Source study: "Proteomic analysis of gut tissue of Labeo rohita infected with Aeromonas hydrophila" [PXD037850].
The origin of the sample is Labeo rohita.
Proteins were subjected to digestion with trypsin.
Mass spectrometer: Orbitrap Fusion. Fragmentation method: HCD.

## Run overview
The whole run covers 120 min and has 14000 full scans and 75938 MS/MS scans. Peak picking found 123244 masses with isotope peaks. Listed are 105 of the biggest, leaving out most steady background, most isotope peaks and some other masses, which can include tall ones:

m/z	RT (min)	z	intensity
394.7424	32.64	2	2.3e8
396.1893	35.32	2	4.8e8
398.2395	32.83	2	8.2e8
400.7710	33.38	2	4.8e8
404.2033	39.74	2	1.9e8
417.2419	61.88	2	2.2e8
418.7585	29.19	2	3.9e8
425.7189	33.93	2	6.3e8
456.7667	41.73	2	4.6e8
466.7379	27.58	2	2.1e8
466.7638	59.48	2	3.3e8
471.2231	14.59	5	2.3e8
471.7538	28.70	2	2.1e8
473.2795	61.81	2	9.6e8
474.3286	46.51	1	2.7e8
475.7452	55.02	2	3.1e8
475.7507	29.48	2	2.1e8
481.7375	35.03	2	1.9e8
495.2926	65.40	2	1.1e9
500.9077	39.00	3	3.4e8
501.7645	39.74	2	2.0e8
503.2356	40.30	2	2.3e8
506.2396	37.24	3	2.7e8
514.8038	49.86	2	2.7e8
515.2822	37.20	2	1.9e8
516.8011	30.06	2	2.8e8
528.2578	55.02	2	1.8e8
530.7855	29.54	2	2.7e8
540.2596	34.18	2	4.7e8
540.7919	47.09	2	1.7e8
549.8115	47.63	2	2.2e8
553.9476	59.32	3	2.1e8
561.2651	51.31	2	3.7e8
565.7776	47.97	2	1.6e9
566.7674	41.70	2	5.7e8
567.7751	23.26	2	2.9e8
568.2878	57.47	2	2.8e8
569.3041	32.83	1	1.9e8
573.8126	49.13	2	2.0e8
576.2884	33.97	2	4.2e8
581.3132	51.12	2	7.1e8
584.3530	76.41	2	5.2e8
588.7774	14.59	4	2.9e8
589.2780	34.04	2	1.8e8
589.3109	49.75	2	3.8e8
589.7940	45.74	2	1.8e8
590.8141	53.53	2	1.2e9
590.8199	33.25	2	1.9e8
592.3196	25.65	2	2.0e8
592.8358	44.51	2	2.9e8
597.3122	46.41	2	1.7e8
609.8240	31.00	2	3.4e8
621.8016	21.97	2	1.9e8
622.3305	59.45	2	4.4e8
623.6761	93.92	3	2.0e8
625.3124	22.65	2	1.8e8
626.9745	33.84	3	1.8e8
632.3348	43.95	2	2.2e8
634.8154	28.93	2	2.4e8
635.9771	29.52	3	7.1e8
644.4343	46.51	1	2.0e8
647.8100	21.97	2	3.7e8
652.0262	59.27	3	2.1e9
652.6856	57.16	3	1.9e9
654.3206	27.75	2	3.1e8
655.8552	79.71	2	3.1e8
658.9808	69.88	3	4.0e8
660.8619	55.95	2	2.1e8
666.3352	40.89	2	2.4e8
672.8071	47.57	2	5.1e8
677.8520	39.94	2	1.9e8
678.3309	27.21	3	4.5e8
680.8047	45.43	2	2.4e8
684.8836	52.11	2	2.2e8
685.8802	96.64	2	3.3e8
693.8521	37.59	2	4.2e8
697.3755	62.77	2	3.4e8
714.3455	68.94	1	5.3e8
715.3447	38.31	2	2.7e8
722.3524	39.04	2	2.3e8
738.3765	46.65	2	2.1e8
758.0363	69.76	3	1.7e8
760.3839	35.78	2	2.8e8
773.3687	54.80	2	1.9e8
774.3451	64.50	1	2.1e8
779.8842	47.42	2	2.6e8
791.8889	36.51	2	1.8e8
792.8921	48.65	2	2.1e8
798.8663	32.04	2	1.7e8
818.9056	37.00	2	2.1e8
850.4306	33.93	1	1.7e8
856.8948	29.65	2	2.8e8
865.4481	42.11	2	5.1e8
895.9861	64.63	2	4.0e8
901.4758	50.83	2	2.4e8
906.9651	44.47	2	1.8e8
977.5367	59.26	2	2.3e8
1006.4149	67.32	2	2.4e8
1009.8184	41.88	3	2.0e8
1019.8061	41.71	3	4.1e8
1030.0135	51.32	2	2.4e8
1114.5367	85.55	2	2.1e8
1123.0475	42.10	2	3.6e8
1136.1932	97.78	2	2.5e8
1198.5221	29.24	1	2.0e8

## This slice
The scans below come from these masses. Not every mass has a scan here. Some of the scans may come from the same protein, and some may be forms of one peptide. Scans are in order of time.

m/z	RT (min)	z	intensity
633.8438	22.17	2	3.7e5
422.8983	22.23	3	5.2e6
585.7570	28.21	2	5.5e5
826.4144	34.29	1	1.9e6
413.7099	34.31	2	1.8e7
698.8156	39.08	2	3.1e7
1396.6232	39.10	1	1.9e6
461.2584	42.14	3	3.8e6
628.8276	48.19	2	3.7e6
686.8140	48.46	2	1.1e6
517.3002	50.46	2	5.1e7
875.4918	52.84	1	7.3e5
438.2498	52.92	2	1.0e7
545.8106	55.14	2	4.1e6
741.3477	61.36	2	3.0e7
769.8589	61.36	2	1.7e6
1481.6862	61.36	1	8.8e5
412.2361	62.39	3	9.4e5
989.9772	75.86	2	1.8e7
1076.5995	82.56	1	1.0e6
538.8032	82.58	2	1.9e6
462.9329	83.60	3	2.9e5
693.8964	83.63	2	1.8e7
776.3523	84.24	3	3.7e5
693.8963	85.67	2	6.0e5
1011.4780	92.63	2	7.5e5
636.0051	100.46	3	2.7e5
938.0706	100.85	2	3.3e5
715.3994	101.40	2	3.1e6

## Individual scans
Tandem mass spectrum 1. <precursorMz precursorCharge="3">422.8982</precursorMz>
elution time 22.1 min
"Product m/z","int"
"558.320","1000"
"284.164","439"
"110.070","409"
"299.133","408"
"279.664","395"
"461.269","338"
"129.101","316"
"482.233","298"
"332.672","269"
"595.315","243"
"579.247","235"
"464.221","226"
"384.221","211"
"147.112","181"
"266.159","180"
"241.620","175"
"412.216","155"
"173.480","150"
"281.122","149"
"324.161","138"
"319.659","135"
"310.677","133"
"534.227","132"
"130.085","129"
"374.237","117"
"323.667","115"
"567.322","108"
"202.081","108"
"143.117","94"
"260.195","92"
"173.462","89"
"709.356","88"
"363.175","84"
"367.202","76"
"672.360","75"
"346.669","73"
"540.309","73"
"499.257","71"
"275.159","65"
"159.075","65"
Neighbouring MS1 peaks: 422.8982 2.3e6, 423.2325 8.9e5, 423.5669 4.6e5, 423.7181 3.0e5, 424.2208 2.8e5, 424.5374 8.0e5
Peak labels: y1+ 147.112; y2+ 260.195; y3+ 374.237; y4+ 461.269; y5+ 558.320; y5++ 279.664; y6+ 672.360; b2+ 266.159; b3+ 367.202; b4+ 482.233; b4++ 241.620; b5+ 595.315; b6+ 709.356; y1-H2O+ 129.101; y1-NH3+ 130.085; y5-H2O+ 540.309; y7-H2O++ 384.221; b4-H2O+ 464.221; b6-NH3++ 346.669; a5+ 567.322; int(SN) 202.081; int(NPS-H2O) 281.122; int(NPS) 299.133; int(LNPS) 412.216; imm(H) 110.070
Rank 1: HKTDLNPSNLK
Probability correct: 0.99
Alternative assignments: -

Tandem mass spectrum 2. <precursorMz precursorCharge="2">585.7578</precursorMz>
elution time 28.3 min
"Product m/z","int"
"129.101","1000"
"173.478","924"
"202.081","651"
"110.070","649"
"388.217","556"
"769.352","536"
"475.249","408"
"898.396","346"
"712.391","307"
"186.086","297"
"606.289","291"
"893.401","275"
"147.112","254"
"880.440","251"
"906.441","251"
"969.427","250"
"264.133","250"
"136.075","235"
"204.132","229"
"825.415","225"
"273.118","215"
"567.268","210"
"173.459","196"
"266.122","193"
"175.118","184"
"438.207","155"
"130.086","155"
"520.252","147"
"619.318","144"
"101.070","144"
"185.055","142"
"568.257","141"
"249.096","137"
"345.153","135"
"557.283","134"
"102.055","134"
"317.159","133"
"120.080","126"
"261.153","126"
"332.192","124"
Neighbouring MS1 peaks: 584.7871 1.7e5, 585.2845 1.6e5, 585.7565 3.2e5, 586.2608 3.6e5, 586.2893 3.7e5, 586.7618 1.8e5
Peak labels: y1+ 147.112; y2+ 204.132; y4+ 388.217; y5+ 475.249; y6+ 606.289; y7+ 769.352; y8+ 898.396; y9+ 969.427; b2+ 202.081; b3+ 273.118; y1-H2O+ 129.101; y1-NH3+ 130.086; b2-NH3+ 185.055; imm(E) 102.055; imm(Y) 136.075
Rank 1: SNAEYMSPSGK
Probability correct: 0.99
Alternative assignments: -

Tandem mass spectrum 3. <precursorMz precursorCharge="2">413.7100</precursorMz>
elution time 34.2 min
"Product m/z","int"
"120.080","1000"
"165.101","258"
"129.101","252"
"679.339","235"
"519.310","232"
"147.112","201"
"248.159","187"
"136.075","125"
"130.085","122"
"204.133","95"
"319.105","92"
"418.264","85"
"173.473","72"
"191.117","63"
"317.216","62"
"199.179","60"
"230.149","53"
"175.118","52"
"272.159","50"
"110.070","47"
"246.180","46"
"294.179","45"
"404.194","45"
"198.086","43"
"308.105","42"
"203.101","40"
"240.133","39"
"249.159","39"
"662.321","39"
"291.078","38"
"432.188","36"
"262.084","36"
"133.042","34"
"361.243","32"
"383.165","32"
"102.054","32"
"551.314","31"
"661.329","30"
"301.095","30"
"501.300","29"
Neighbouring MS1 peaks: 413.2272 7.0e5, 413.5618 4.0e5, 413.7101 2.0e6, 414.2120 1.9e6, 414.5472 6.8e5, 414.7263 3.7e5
Peak labels: y1+ 147.112; y2+ 248.159; y3+ 361.243; y4+ 418.264; y5+ 519.310; y6+ 679.339; b2+ 308.105; y1-H2O+ 129.101; y1-NH3+ 130.085; y2-H2O+ 230.149; y5-H2O+ 501.300; y6-H2O+ 661.329; int(C[Carbamidomethyl]T) 262.084; int(TGL) 272.159; int(C[Carbamidomethyl]TG-H2O) 301.095; int(C[Carbamidomethyl]TG) 319.105; int(C[Carbamidomethyl]TGL) 432.188; imm(F) 120.080; imm(C(cam)) 133.042
Rank 1: FC[Carbamidomethyl]TGLTK
Probability correct: 0.95
Alternative assignments: -

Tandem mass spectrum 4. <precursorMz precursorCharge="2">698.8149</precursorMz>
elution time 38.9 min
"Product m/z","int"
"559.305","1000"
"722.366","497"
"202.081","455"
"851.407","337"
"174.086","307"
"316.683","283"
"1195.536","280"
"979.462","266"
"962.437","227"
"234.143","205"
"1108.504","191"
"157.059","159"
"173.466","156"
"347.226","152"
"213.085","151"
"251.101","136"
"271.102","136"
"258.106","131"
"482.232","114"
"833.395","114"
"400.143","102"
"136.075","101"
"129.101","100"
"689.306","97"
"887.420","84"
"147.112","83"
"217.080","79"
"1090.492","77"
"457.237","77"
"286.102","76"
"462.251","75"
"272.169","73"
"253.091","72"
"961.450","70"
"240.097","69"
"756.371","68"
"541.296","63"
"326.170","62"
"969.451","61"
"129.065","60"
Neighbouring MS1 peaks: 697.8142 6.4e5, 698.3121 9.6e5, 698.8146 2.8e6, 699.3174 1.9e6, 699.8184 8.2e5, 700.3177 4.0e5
Peak labels: y1+ 147.112; y2+ 234.143; y3+ 347.226; y4+ 462.251; y5+ 559.305; y6+ 722.366; y7+ 851.407; y8+ 979.462; y9+ 1108.504; y10+ 1195.536; b2+ 202.081; y1-H2O+ 129.101; y5-H2O+ 541.296; y7-H2O+ 833.395; y8-H2O+ 961.450; y8-NH3+ 962.437; y9-H2O+ 1090.492; b3-H2O+ 271.102; b4-H2O+ 400.143; a2+ 174.086; int(PD) 213.085; int(SE) 217.080; int(EQ-H2O) 240.097; int(EQ) 258.106; int(PDL) 326.170; imm(Y) 136.075
Rank 1: NSSEQEYPDLSK
Probability correct: 0.99
Alternative assignments: -

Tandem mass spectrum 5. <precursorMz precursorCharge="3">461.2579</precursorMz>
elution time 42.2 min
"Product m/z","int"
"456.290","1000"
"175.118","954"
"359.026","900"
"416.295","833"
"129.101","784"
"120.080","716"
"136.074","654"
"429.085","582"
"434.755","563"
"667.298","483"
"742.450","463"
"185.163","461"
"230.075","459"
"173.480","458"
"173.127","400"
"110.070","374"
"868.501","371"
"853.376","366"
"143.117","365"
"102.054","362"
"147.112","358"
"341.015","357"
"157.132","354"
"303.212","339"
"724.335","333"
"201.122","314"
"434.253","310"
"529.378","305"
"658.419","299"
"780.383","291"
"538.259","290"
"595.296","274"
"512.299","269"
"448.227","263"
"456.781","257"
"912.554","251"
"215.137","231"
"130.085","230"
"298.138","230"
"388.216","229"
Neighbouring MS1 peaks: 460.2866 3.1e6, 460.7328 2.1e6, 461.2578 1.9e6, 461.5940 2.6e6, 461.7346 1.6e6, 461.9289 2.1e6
Peak labels: y1+ 175.118; y2+ 303.212; y3+ 416.295; y4+ 529.378; y5+ 658.419; b3+ 448.227; b4+ 595.296; b5+ 724.335; b6+ 853.376; imm(E) 102.054; imm(F) 120.080; imm(Y) 136.074
Rank 1: YRQFEEILKR
Probability correct: 0.99
Alternative assignments: -

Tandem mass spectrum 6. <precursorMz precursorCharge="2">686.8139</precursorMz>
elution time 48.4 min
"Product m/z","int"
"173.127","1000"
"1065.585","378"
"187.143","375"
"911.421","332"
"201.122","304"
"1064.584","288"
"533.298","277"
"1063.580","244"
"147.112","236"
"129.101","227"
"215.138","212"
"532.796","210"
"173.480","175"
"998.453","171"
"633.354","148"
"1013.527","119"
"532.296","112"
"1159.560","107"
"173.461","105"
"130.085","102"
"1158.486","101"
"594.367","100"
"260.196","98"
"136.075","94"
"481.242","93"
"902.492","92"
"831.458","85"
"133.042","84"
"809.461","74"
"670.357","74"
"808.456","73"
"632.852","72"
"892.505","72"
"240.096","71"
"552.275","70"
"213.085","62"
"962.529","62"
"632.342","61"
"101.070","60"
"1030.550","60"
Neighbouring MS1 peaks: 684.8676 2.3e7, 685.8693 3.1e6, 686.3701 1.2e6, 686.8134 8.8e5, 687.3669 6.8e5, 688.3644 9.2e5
Peak labels: y1+ 147.112; y4+ 481.242; y5+ 552.275; y8+ 911.421; y9+ 998.453; y10+ 1158.486; b2+ 215.138; y1-H2O+ 129.101; y1-NH3+ 130.085; a2+ 187.143; imm(C(cam)) 133.042; imm(Y) 136.075
Rank 1: LTC[Carbamidomethyl]SPDFAYGNK
Probability correct: 0.99
Alternative assignments: -

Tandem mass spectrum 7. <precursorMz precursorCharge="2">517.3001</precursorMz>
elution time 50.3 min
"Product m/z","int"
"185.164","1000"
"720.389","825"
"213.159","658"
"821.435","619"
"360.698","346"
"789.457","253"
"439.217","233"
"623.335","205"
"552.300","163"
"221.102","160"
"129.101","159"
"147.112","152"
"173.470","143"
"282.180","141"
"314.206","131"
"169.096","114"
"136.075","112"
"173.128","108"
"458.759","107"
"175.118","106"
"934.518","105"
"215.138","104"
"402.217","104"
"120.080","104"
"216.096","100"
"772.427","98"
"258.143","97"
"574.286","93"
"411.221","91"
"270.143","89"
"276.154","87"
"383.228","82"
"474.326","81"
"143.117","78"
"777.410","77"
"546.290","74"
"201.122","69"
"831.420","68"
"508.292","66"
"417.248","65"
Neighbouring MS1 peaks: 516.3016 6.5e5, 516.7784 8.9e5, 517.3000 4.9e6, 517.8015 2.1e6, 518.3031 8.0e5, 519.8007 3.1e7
Peak labels: y1+ 147.112; y2+ 276.154; y3+ 439.217; y4+ 552.300; y5+ 623.335; y6+ 720.389; y6++ 360.698; y7+ 821.435; y7++ 411.221; y8+ 934.518; b2+ 213.159; b3+ 314.206; y1-H2O+ 129.101; y2-H2O+ 258.143; y7-H2O++ 402.217; y8-H2O++ 458.759; a2+ 185.164; prec-H2O++ 508.292; int(PA) 169.096; int(LT) 215.138; int(TPA) 270.143; int(PAL) 282.180; int(LTPA) 383.228; int(PALYE) 574.286; imm(Y) 136.075
Rank 1: VLTPALYEK
Probability correct: 0.99
Alternative assignments: -

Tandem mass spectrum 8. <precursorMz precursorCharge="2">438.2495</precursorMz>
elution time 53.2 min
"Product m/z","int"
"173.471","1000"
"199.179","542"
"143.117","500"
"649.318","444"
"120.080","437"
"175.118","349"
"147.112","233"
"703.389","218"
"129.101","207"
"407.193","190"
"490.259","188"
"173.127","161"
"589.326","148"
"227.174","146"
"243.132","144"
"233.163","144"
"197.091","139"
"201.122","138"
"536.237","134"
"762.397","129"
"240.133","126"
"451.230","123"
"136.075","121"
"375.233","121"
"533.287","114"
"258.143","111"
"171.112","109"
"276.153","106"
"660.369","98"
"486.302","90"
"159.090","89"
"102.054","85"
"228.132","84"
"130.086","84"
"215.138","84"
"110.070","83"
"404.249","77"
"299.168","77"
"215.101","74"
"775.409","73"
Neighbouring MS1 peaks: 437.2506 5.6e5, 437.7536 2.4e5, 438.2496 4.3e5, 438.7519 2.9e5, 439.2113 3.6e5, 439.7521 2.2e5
Peak labels: y1+ 147.112; y2+ 276.153; y3+ 407.193; y4+ 536.237; y5+ 649.318; y6+ 762.397; b2+ 227.174; y1-H2O+ 129.101; y1-NH3+ 130.086; y2-H2O+ 258.143; a2+ 199.179; imm(E) 102.054
Rank 1: LLIEMEK
Probability correct: 0.99
Alternative assignments: -

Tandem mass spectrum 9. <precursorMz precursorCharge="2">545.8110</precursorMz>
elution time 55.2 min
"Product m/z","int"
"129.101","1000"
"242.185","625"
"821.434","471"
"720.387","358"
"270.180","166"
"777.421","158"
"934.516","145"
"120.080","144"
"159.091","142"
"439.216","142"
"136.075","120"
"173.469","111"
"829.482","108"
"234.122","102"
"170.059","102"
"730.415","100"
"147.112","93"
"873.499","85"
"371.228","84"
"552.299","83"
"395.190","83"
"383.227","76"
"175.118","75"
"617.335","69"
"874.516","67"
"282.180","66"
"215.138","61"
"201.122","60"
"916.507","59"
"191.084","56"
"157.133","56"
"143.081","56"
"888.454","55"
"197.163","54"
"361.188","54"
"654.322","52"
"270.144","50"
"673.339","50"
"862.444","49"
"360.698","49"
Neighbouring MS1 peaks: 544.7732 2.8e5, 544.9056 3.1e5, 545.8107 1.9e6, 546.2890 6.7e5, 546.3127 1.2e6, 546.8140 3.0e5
Against scan 7, this peptide measures about 57.02 Da heavier. Shared peaks include scan 7's y1+, y3+, y4+, y6+, y6++, y7+ and y8+. Moved by the same mass: scan 7's b2+ to 270.180, b3+ to 371.228.
Peak labels: y1+ 147.112; y3+ 439.216; y4+ 552.299; y6+ 720.387; y6++ 360.698; y7+ 821.434; y8+ 934.516; b2+ 270.180; b3+ 371.228; y8-H2O+ 916.507; a1+ 129.101; a2+ 242.185; int(LT) 215.138; int(TPA) 270.144; int(PAL) 282.180; int(LTPA) 383.227; imm(Y) 136.075
Rank 1: [Carbamidomethyl]-VLTPALYEK
Probability correct: 0.80
Alternative assignments: -

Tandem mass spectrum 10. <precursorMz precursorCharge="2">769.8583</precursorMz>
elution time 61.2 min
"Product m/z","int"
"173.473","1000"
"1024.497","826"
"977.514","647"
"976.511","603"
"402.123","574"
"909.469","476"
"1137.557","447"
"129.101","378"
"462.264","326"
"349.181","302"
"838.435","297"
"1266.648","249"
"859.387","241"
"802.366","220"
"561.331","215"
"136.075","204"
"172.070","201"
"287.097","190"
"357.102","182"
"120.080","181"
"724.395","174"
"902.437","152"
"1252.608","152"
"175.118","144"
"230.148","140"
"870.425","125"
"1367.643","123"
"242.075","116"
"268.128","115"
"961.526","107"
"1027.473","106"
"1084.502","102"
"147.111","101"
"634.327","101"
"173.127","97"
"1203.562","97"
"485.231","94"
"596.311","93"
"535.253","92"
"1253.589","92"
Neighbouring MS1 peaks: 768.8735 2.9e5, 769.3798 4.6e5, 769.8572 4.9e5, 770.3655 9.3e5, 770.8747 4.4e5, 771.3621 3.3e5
Peak labels: y1+ 175.118; y3+ 349.181; y4+ 462.264; y5+ 561.331; y6+ 724.395; y7+ 838.435; y8+ 909.469; y9+ 1024.497; y11+ 1252.608; y12+ 1367.643; b2+ 172.070; b3+ 287.097; b4+ 402.123; imm(Y) 136.075
Rank 1: [Carbamidomethyl]-GGDDLDANYVLSSR
Probability correct: 0.70
Alternative assignments: -

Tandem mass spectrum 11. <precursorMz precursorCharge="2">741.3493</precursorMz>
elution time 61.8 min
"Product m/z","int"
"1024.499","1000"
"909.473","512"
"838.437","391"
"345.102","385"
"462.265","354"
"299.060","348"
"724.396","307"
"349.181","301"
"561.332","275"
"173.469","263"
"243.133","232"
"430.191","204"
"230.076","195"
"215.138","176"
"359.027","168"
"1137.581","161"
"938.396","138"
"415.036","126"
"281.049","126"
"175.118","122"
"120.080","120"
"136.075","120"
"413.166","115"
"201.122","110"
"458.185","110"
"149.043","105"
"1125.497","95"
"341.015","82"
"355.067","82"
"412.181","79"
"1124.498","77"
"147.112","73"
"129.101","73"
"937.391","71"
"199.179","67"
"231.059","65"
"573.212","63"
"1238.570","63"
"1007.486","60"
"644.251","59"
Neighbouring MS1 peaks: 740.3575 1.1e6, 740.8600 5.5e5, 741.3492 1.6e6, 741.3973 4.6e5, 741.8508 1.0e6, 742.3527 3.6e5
Peak labels: y1+ 175.118; y3+ 349.181; y4+ 462.265; y5+ 561.332; y6+ 724.396; y7+ 838.437; y8+ 909.473; y9+ 1024.499; y10+ 1137.581; b3+ 230.076; b4+ 345.102; b5+ 458.185; b6+ 573.212; b7+ 644.251; a5+ 430.191; int(LS) 201.122; int(DD) 231.059; imm(Y) 136.075
Rank 1: GGDDLDANYVLSSR
Probability correct: 0.99
Alternative assignments: -

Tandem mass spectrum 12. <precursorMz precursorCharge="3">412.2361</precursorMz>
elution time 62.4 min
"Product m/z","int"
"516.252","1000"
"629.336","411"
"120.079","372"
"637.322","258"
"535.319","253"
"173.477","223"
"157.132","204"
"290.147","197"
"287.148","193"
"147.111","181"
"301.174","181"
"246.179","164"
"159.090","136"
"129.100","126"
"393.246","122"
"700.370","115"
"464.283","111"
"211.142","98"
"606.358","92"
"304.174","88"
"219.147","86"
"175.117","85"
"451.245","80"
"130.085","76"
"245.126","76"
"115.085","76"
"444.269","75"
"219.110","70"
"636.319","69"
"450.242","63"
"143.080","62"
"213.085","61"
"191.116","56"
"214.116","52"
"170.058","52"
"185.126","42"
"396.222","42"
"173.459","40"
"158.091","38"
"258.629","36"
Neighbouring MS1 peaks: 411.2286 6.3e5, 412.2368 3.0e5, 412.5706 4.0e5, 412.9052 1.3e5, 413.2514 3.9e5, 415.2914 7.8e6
Peak labels: y1+ 147.111; y2+ 246.179; y3+ 393.246; y4+ 464.283; y5+ 535.319; y6+ 606.358; b2+ 304.174; b4+ 516.252; b4++ 258.629; b5+ 629.336; b6+ 700.370; y1-H2O+ 129.100; y1-NH3+ 130.085; b2-NH3+ 287.148; int(AA-CO) 115.085; int(AA) 143.080; int(LA-CO) 157.132; int(LA) 185.126; int(AF-CO) 191.116; int(PD) 213.085; int(AAA) 214.116; int(AF) 219.110; int(AAF) 290.147; imm(F) 120.079
Rank 1: FRPDLAAAFVK
Probability correct: 0.99
Alternative assignments: -

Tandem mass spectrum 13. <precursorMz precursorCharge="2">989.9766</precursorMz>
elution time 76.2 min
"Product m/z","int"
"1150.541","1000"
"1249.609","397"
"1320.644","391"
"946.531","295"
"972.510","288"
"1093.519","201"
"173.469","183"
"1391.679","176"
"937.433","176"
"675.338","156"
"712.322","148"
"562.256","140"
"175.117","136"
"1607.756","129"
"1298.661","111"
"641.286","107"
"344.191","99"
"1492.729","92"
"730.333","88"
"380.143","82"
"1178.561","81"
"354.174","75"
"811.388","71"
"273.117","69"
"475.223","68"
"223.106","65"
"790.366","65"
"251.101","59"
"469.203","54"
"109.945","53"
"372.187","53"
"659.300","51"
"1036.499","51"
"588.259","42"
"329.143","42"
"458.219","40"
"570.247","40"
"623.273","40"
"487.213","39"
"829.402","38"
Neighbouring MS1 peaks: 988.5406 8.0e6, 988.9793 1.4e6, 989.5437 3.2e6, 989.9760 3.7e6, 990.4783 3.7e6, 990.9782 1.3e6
Peak labels: y1+ 175.117; y4+ 475.223; y5+ 562.256; y6+ 675.338; y7+ 790.366; y8+ 937.433; y9+ 1036.499; y10+ 1093.519; y11+ 1150.541; y12+ 1249.609; y13+ 1320.644; y14+ 1391.679; y15+ 1492.729; y16+ 1607.756; b4+ 273.117; b5+ 372.187; b6+ 487.213; b7+ 588.259; b8+ 659.300; b9+ 730.333; b10+ 829.402; b5-H2O+ 354.174; b6-H2O+ 469.203; b7-H2O+ 570.247; b8-H2O+ 641.286; b9-H2O+ 712.322; b10-H2O+ 811.388; a5+ 344.191; int(GGVD) 329.143
Rank 1: GTGGVDTAAVGGVFDISNADR
Probability correct: 0.99
Alternative assignments: -

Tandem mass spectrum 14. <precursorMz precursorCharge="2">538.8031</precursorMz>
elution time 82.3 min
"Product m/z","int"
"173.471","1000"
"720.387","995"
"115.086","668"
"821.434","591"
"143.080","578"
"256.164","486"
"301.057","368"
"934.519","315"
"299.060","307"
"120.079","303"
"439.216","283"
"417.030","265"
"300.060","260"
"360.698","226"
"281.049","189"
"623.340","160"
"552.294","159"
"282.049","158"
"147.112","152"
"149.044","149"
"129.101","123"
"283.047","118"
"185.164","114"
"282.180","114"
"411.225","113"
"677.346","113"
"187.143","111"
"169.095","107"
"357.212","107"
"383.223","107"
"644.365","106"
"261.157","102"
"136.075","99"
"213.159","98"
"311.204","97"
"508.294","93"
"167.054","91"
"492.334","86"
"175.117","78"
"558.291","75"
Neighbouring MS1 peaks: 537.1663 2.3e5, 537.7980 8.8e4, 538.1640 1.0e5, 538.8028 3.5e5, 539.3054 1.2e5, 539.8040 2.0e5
Compared with scan 7, this peptide measures about 43.01 Da heavier. Shared peaks include that scan's y3+, y4+, y5+, y6+, y6++, y7+, y7++ and y8+. Moved by the same mass: scan 7's b2+ to 256.164, b3+ to 357.212.
Peak labels: y1+ 147.112; y3+ 439.216; y4+ 552.294; y5+ 623.340; y6+ 720.387; y6++ 360.698; y7+ 821.434; y7++ 411.225; y8+ 934.519; b1+ 143.080; b2+ 256.164; b3+ 357.212; y1-H2O+ 129.101; a1+ 115.086; int(PA) 169.095; int(PAL) 282.180; imm(Y) 136.075
Rank 1: [Carbamyl]-VLTPALYEK
Probability correct: 0.85
Alternative assignments: -

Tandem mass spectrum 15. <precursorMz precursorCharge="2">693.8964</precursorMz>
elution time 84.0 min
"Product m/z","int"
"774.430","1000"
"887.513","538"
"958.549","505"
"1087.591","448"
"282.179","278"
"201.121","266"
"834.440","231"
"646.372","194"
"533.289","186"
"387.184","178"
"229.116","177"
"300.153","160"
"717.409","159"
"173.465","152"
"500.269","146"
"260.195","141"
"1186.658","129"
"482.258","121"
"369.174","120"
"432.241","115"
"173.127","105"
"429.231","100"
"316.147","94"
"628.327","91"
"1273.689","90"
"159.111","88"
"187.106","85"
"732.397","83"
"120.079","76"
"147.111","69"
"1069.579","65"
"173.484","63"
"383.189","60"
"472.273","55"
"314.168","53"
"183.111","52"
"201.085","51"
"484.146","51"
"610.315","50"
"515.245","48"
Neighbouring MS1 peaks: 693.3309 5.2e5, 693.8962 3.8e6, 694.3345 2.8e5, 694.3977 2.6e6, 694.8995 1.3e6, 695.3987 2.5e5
Peak labels: y1+ 147.111; y2+ 260.195; y4+ 432.241; y5+ 533.289; y6+ 646.372; y7+ 717.409; y8+ 774.430; y9+ 887.513; y10+ 958.549; y11+ 1087.591; y12+ 1186.658; y13+ 1273.689; b2+ 201.121; b4+ 429.231; b5+ 500.269; y11-H2O+ 1069.579; b2-H2O+ 183.111; b3-H2O+ 282.179; b5-H2O+ 482.258; a2+ 173.127; a5+ 472.273; int(SV-CO) 159.111; int(SV) 187.106; int(EA) 201.085; int(VE) 229.116; int(VEA) 300.153; int(EAL) 314.168; int(SVE) 316.147; int(SVEA) 387.184
Rank 1: LSVEALGALTGDLK
Probability correct: 0.99
Alternative assignments: -

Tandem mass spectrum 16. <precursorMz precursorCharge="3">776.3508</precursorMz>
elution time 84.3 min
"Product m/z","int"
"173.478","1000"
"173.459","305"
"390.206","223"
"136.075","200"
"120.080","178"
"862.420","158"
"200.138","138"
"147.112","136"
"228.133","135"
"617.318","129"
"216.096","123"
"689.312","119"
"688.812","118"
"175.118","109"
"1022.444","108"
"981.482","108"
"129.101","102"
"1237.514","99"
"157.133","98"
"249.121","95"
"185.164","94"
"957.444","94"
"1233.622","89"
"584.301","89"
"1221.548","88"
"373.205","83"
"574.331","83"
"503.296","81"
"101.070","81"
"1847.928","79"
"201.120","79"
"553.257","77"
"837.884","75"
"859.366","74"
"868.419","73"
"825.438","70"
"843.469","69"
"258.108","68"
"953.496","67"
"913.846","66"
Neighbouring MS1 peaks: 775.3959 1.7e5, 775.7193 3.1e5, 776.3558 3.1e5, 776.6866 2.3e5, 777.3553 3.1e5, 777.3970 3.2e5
Peak labels: y1+ 175.118; y3+ 390.206; y4+ 503.296; y5+ 574.331; y7+ 862.420; y8+ 1022.444; y10+ 1237.514; b2+ 228.133; b5+ 584.301; b7-NH3+ 859.366; a2+ 200.138; imm(Q) 101.070; imm(Y) 136.075
Rank 1: NLEQVYEDVSQC[Carbamidomethyl]C[Carbamidomethyl]QALSQR
Probability correct: 0.90
Alternative assignments: -

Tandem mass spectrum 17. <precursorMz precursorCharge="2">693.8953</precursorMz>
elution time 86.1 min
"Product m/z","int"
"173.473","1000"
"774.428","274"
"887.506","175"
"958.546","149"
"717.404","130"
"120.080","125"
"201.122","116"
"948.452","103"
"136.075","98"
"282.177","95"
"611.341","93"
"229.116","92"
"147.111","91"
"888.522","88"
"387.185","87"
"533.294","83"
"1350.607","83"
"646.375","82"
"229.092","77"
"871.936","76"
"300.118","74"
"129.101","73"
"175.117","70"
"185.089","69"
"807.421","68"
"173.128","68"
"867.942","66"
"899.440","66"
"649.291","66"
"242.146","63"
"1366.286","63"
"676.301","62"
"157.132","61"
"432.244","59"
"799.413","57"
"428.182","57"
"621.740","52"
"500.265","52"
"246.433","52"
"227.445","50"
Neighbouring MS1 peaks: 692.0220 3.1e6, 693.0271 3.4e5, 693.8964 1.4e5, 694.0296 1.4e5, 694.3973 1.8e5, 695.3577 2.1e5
Same precursor as scan 15, but 2 min later. Recurring here: that scan's y1+, y4+, y5+, y6+, y7+, y8+, y9+ and y10+.
Peak labels: y1+ 147.111; y4+ 432.244; y5+ 533.294; y6+ 646.375; y7+ 717.404; y8+ 774.428; y9+ 887.506; y10+ 958.546; b2+ 201.122; b5+ 500.265; y1-H2O+ 129.101; b3-H2O+ 282.177; a2+ 173.128; int(ALG) 242.146; int(SVEA) 387.185
Rank 1: LSVEALGALTGDLK
Probability correct: 0.99
Alternative assignments: -

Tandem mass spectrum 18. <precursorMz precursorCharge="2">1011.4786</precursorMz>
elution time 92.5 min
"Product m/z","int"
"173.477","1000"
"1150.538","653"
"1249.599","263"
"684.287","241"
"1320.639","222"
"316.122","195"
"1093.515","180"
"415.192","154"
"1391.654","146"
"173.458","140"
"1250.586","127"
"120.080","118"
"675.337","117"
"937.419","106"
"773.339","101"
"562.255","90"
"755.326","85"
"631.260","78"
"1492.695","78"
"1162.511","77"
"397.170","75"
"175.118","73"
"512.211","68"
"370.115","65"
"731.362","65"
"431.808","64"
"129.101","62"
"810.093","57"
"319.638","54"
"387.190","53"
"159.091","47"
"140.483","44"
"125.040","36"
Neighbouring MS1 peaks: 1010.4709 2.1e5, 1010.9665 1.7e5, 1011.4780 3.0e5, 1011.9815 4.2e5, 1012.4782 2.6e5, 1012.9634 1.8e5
Compared with scan 13, this peptide measures about 43.00 Da heavier. The peaks in common include that scan's y5+, y6+, y8+, y10+, y11+, y12+, y13+ and y14+. Moved by the same mass: that scan's b4+ to 316.122, b5+ to 415.192, b7+ to 631.260, b9+ to 773.339.
Peak labels: y1+ 175.118; y5+ 562.255; y6+ 675.337; y8+ 937.419; y10+ 1093.515; y11+ 1150.538; y12+ 1249.599; y13+ 1320.639; y14+ 1391.654; b4+ 316.122; b5+ 415.192; b7+ 631.260; b9+ 773.339; b6-H2O+ 512.211; b8-H2O+ 684.287; b9-H2O+ 755.326; imm(F) 120.080
Rank 1: [Carbamyl]-GTGGVDTAAVGGVFDISNADR
Probability correct: 0.85
Alternative assignments: -

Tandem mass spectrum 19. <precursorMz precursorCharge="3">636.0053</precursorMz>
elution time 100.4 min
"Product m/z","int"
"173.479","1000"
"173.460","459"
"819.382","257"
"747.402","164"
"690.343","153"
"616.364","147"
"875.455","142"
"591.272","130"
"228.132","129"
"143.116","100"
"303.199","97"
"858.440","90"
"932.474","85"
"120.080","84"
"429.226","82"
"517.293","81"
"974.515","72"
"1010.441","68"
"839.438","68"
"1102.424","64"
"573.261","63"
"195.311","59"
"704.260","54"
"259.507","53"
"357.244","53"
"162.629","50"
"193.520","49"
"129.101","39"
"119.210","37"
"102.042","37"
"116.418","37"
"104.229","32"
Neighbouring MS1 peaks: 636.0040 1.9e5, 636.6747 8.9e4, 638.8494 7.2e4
Peak labels: y3+ 303.199; y5+ 517.293; y6+ 616.364; y7+ 747.402; y8+ 875.455; y9+ 974.515; b2+ 228.132; b5+ 591.272; b6+ 690.343; b7+ 819.382; b8+ 932.474; y1-H2O+ 129.101; y8-NH3+ 858.440; y8-H2O++ 429.226; b5-H2O+ 573.261; a1+ 143.116; imm(F) 120.080
Rank 1: [Carbamidomethyl]-LGFSEVELVQMVVDGVK
Probability correct: 0.75
Alternative assignments: -

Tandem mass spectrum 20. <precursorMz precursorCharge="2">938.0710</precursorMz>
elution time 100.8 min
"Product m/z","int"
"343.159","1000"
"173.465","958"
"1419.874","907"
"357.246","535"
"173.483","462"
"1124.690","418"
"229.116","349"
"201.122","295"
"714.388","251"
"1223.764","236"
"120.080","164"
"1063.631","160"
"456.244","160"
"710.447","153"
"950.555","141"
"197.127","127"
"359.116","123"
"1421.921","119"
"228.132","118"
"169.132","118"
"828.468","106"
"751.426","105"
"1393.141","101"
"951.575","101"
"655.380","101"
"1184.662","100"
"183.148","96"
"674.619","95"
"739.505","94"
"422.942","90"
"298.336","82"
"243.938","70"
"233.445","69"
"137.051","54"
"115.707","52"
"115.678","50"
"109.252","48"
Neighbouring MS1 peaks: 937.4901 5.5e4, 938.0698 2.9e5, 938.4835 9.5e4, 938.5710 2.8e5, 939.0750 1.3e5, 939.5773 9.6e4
Peak labels: y3+ 357.246; y7+ 739.505; y11+ 1124.690; y12+ 1223.764; y14+ 1419.874; y14++ 710.447; b2+ 229.116; b3+ 343.159; b4+ 456.244; b7+ 751.426; a2+ 201.122; int(PV-CO) 169.132; int(PV) 197.127; int(LN) 228.132
Rank 1: DLNLPVVGSQIVGLIPLK
Probability correct: 0.90
Alternative assignments: -

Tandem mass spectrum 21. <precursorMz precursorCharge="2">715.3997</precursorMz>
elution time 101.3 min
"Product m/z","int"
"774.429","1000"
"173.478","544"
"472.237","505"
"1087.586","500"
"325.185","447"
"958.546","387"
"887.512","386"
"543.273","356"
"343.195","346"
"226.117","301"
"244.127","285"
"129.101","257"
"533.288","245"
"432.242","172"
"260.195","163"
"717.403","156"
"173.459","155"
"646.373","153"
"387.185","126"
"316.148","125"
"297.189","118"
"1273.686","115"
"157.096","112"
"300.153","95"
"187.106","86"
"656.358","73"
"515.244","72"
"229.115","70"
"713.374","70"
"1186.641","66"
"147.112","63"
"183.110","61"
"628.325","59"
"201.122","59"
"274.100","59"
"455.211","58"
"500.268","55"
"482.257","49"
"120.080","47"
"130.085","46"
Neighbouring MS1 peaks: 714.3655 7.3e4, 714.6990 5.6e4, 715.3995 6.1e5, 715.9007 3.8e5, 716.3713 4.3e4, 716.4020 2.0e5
Relative to scan 15, the neutral mass is about 43.01 Da heavier. Shared peaks include that scan's y5+, y6+, y7+, y8+, y9+, y10+, y11+ and y13+. Shifted by that mass: that scan's b2+ to 244.127, b4+ to 472.237, b5+ to 543.273.
Peak labels: y1+ 147.112; y2+ 260.195; y4+ 432.242; y5+ 533.288; y6+ 646.373; y7+ 717.403; y8+ 774.429; y9+ 887.512; y10+ 958.546; y11+ 1087.586; y13+ 1273.686; b1+ 157.096; b2+ 244.127; b3+ 343.195; b4+ 472.237; b5+ 543.273; b6+ 656.358; b7+ 713.374; y1-NH3+ 130.085; b2-H2O+ 226.117; b3-H2O+ 325.185; a1+ 129.101; int(SV) 187.106; int(VE-CO) 201.122; int(VE) 229.115; int(TGD) 274.100; int(VEA) 300.153; int(SVE) 316.148; int(SVEA) 387.185
Rank 1: [Carbamyl]-LSVEALGALTGDLK
Probability correct: 0.90
Alternative assignments: -

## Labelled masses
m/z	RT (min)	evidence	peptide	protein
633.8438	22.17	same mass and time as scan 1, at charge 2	HKTDLNPSNLK	creatine kinase (A0A498MSZ6)
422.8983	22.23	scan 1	HKTDLNPSNLK	creatine kinase (A0A498MSZ6)
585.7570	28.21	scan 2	SNAEYMSPSGK	Metaxin-2 (A0ABQ8MM55)
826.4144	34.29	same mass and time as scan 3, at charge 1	FC[Carbamidomethyl]TGLTK	creatine kinase (A0A498MSZ6)
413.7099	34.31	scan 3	FC[Carbamidomethyl]TGLTK	creatine kinase (A0A498MSZ6)
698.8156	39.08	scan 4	NSSEQEYPDLSK	creatine kinase (A0A498MSZ6)
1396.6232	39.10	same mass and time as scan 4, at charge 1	NSSEQEYPDLSK	creatine kinase (A0A498MSZ6)
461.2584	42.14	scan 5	YRQFEEILKR	creatine kinase (A0A498MSZ6)
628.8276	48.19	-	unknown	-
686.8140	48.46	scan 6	LTC[Carbamidomethyl]SPDFAYGNK	peptidylprolyl isomerase (A0A498LWN3)
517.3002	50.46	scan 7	VLTPALYEK	creatine kinase (A0A498MSZ6)
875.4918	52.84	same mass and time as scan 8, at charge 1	LLIEMEK	creatine kinase (A0A498MSZ6)
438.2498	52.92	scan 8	LLIEMEK	creatine kinase (A0A498MSZ6)
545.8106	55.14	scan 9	[Carbamidomethyl]-VLTPALYEK (uncertain)	creatine kinase (A0A498MSZ6), if the peptide is right
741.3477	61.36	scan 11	GGDDLDANYVLSSR	creatine kinase (A0A498MSZ6)
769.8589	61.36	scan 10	[Carbamidomethyl]-GGDDLDANYVLSSR (uncertain)	creatine kinase (A0A498MSZ6), if the peptide is right
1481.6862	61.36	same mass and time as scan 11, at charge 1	GGDDLDANYVLSSR	creatine kinase (A0A498MSZ6)
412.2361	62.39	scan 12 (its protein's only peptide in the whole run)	FRPDLAAAFVK	Ras-specific guanine nucleotide-releasing factor 1 isoform X1 (A0A498MIZ1) (rests on one peptide)
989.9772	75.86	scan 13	GTGGVDTAAVGGVFDISNADR	creatine kinase (A0A498MSZ6)
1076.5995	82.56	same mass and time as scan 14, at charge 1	[Carbamyl]-VLTPALYEK	creatine kinase (A0A498MSZ6)
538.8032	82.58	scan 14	[Carbamyl]-VLTPALYEK	creatine kinase (A0A498MSZ6)
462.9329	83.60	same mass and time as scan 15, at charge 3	LSVEALGALTGDLK	creatine kinase (A0A498MSZ6)
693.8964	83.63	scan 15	LSVEALGALTGDLK	creatine kinase (A0A498MSZ6)
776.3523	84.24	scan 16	NLEQVYEDVSQC[Carbamidomethyl]C[Carbamidomethyl]QALSQR	Metaxin-2 (A0ABQ8MM55)
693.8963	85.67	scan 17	LSVEALGALTGDLK	creatine kinase (A0A498MSZ6)
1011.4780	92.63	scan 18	[Carbamyl]-GTGGVDTAAVGGVFDISNADR	creatine kinase (A0A498MSZ6)
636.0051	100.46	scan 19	[Carbamidomethyl]-LGFSEVELVQMVVDGVK (uncertain)	creatine kinase (A0A498MSZ6), if the peptide is right
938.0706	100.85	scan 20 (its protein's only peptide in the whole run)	DLNLPVVGSQIVGLIPLK	Formimidoyltransferase-cyclodeaminase (A0A498NAW2) (rests on one peptide)
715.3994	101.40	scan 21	[Carbamyl]-LSVEALGALTGDLK	creatine kinase (A0A498MSZ6)

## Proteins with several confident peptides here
- Scans 1, 3, 4, 5, 7, 8, 11, 13, 14, 15, 17, 18 and 21: 9 peptides of creatine kinase (ROHU_021938, A0A498MSZ6). These scans cover residues 14-25, 33-41, 154-178, 205-218, 301-307, 353-362, 369-389 and 407-413 of its 429 residues. Scans 9, 10 and 19 may belong here too.
- Scans 2 and 16: 2 peptides of Metaxin-2 (H4Q32_011827, A0ABQ8MM55). These scans cover residues 61-71 and 178-196 of its 274 residues.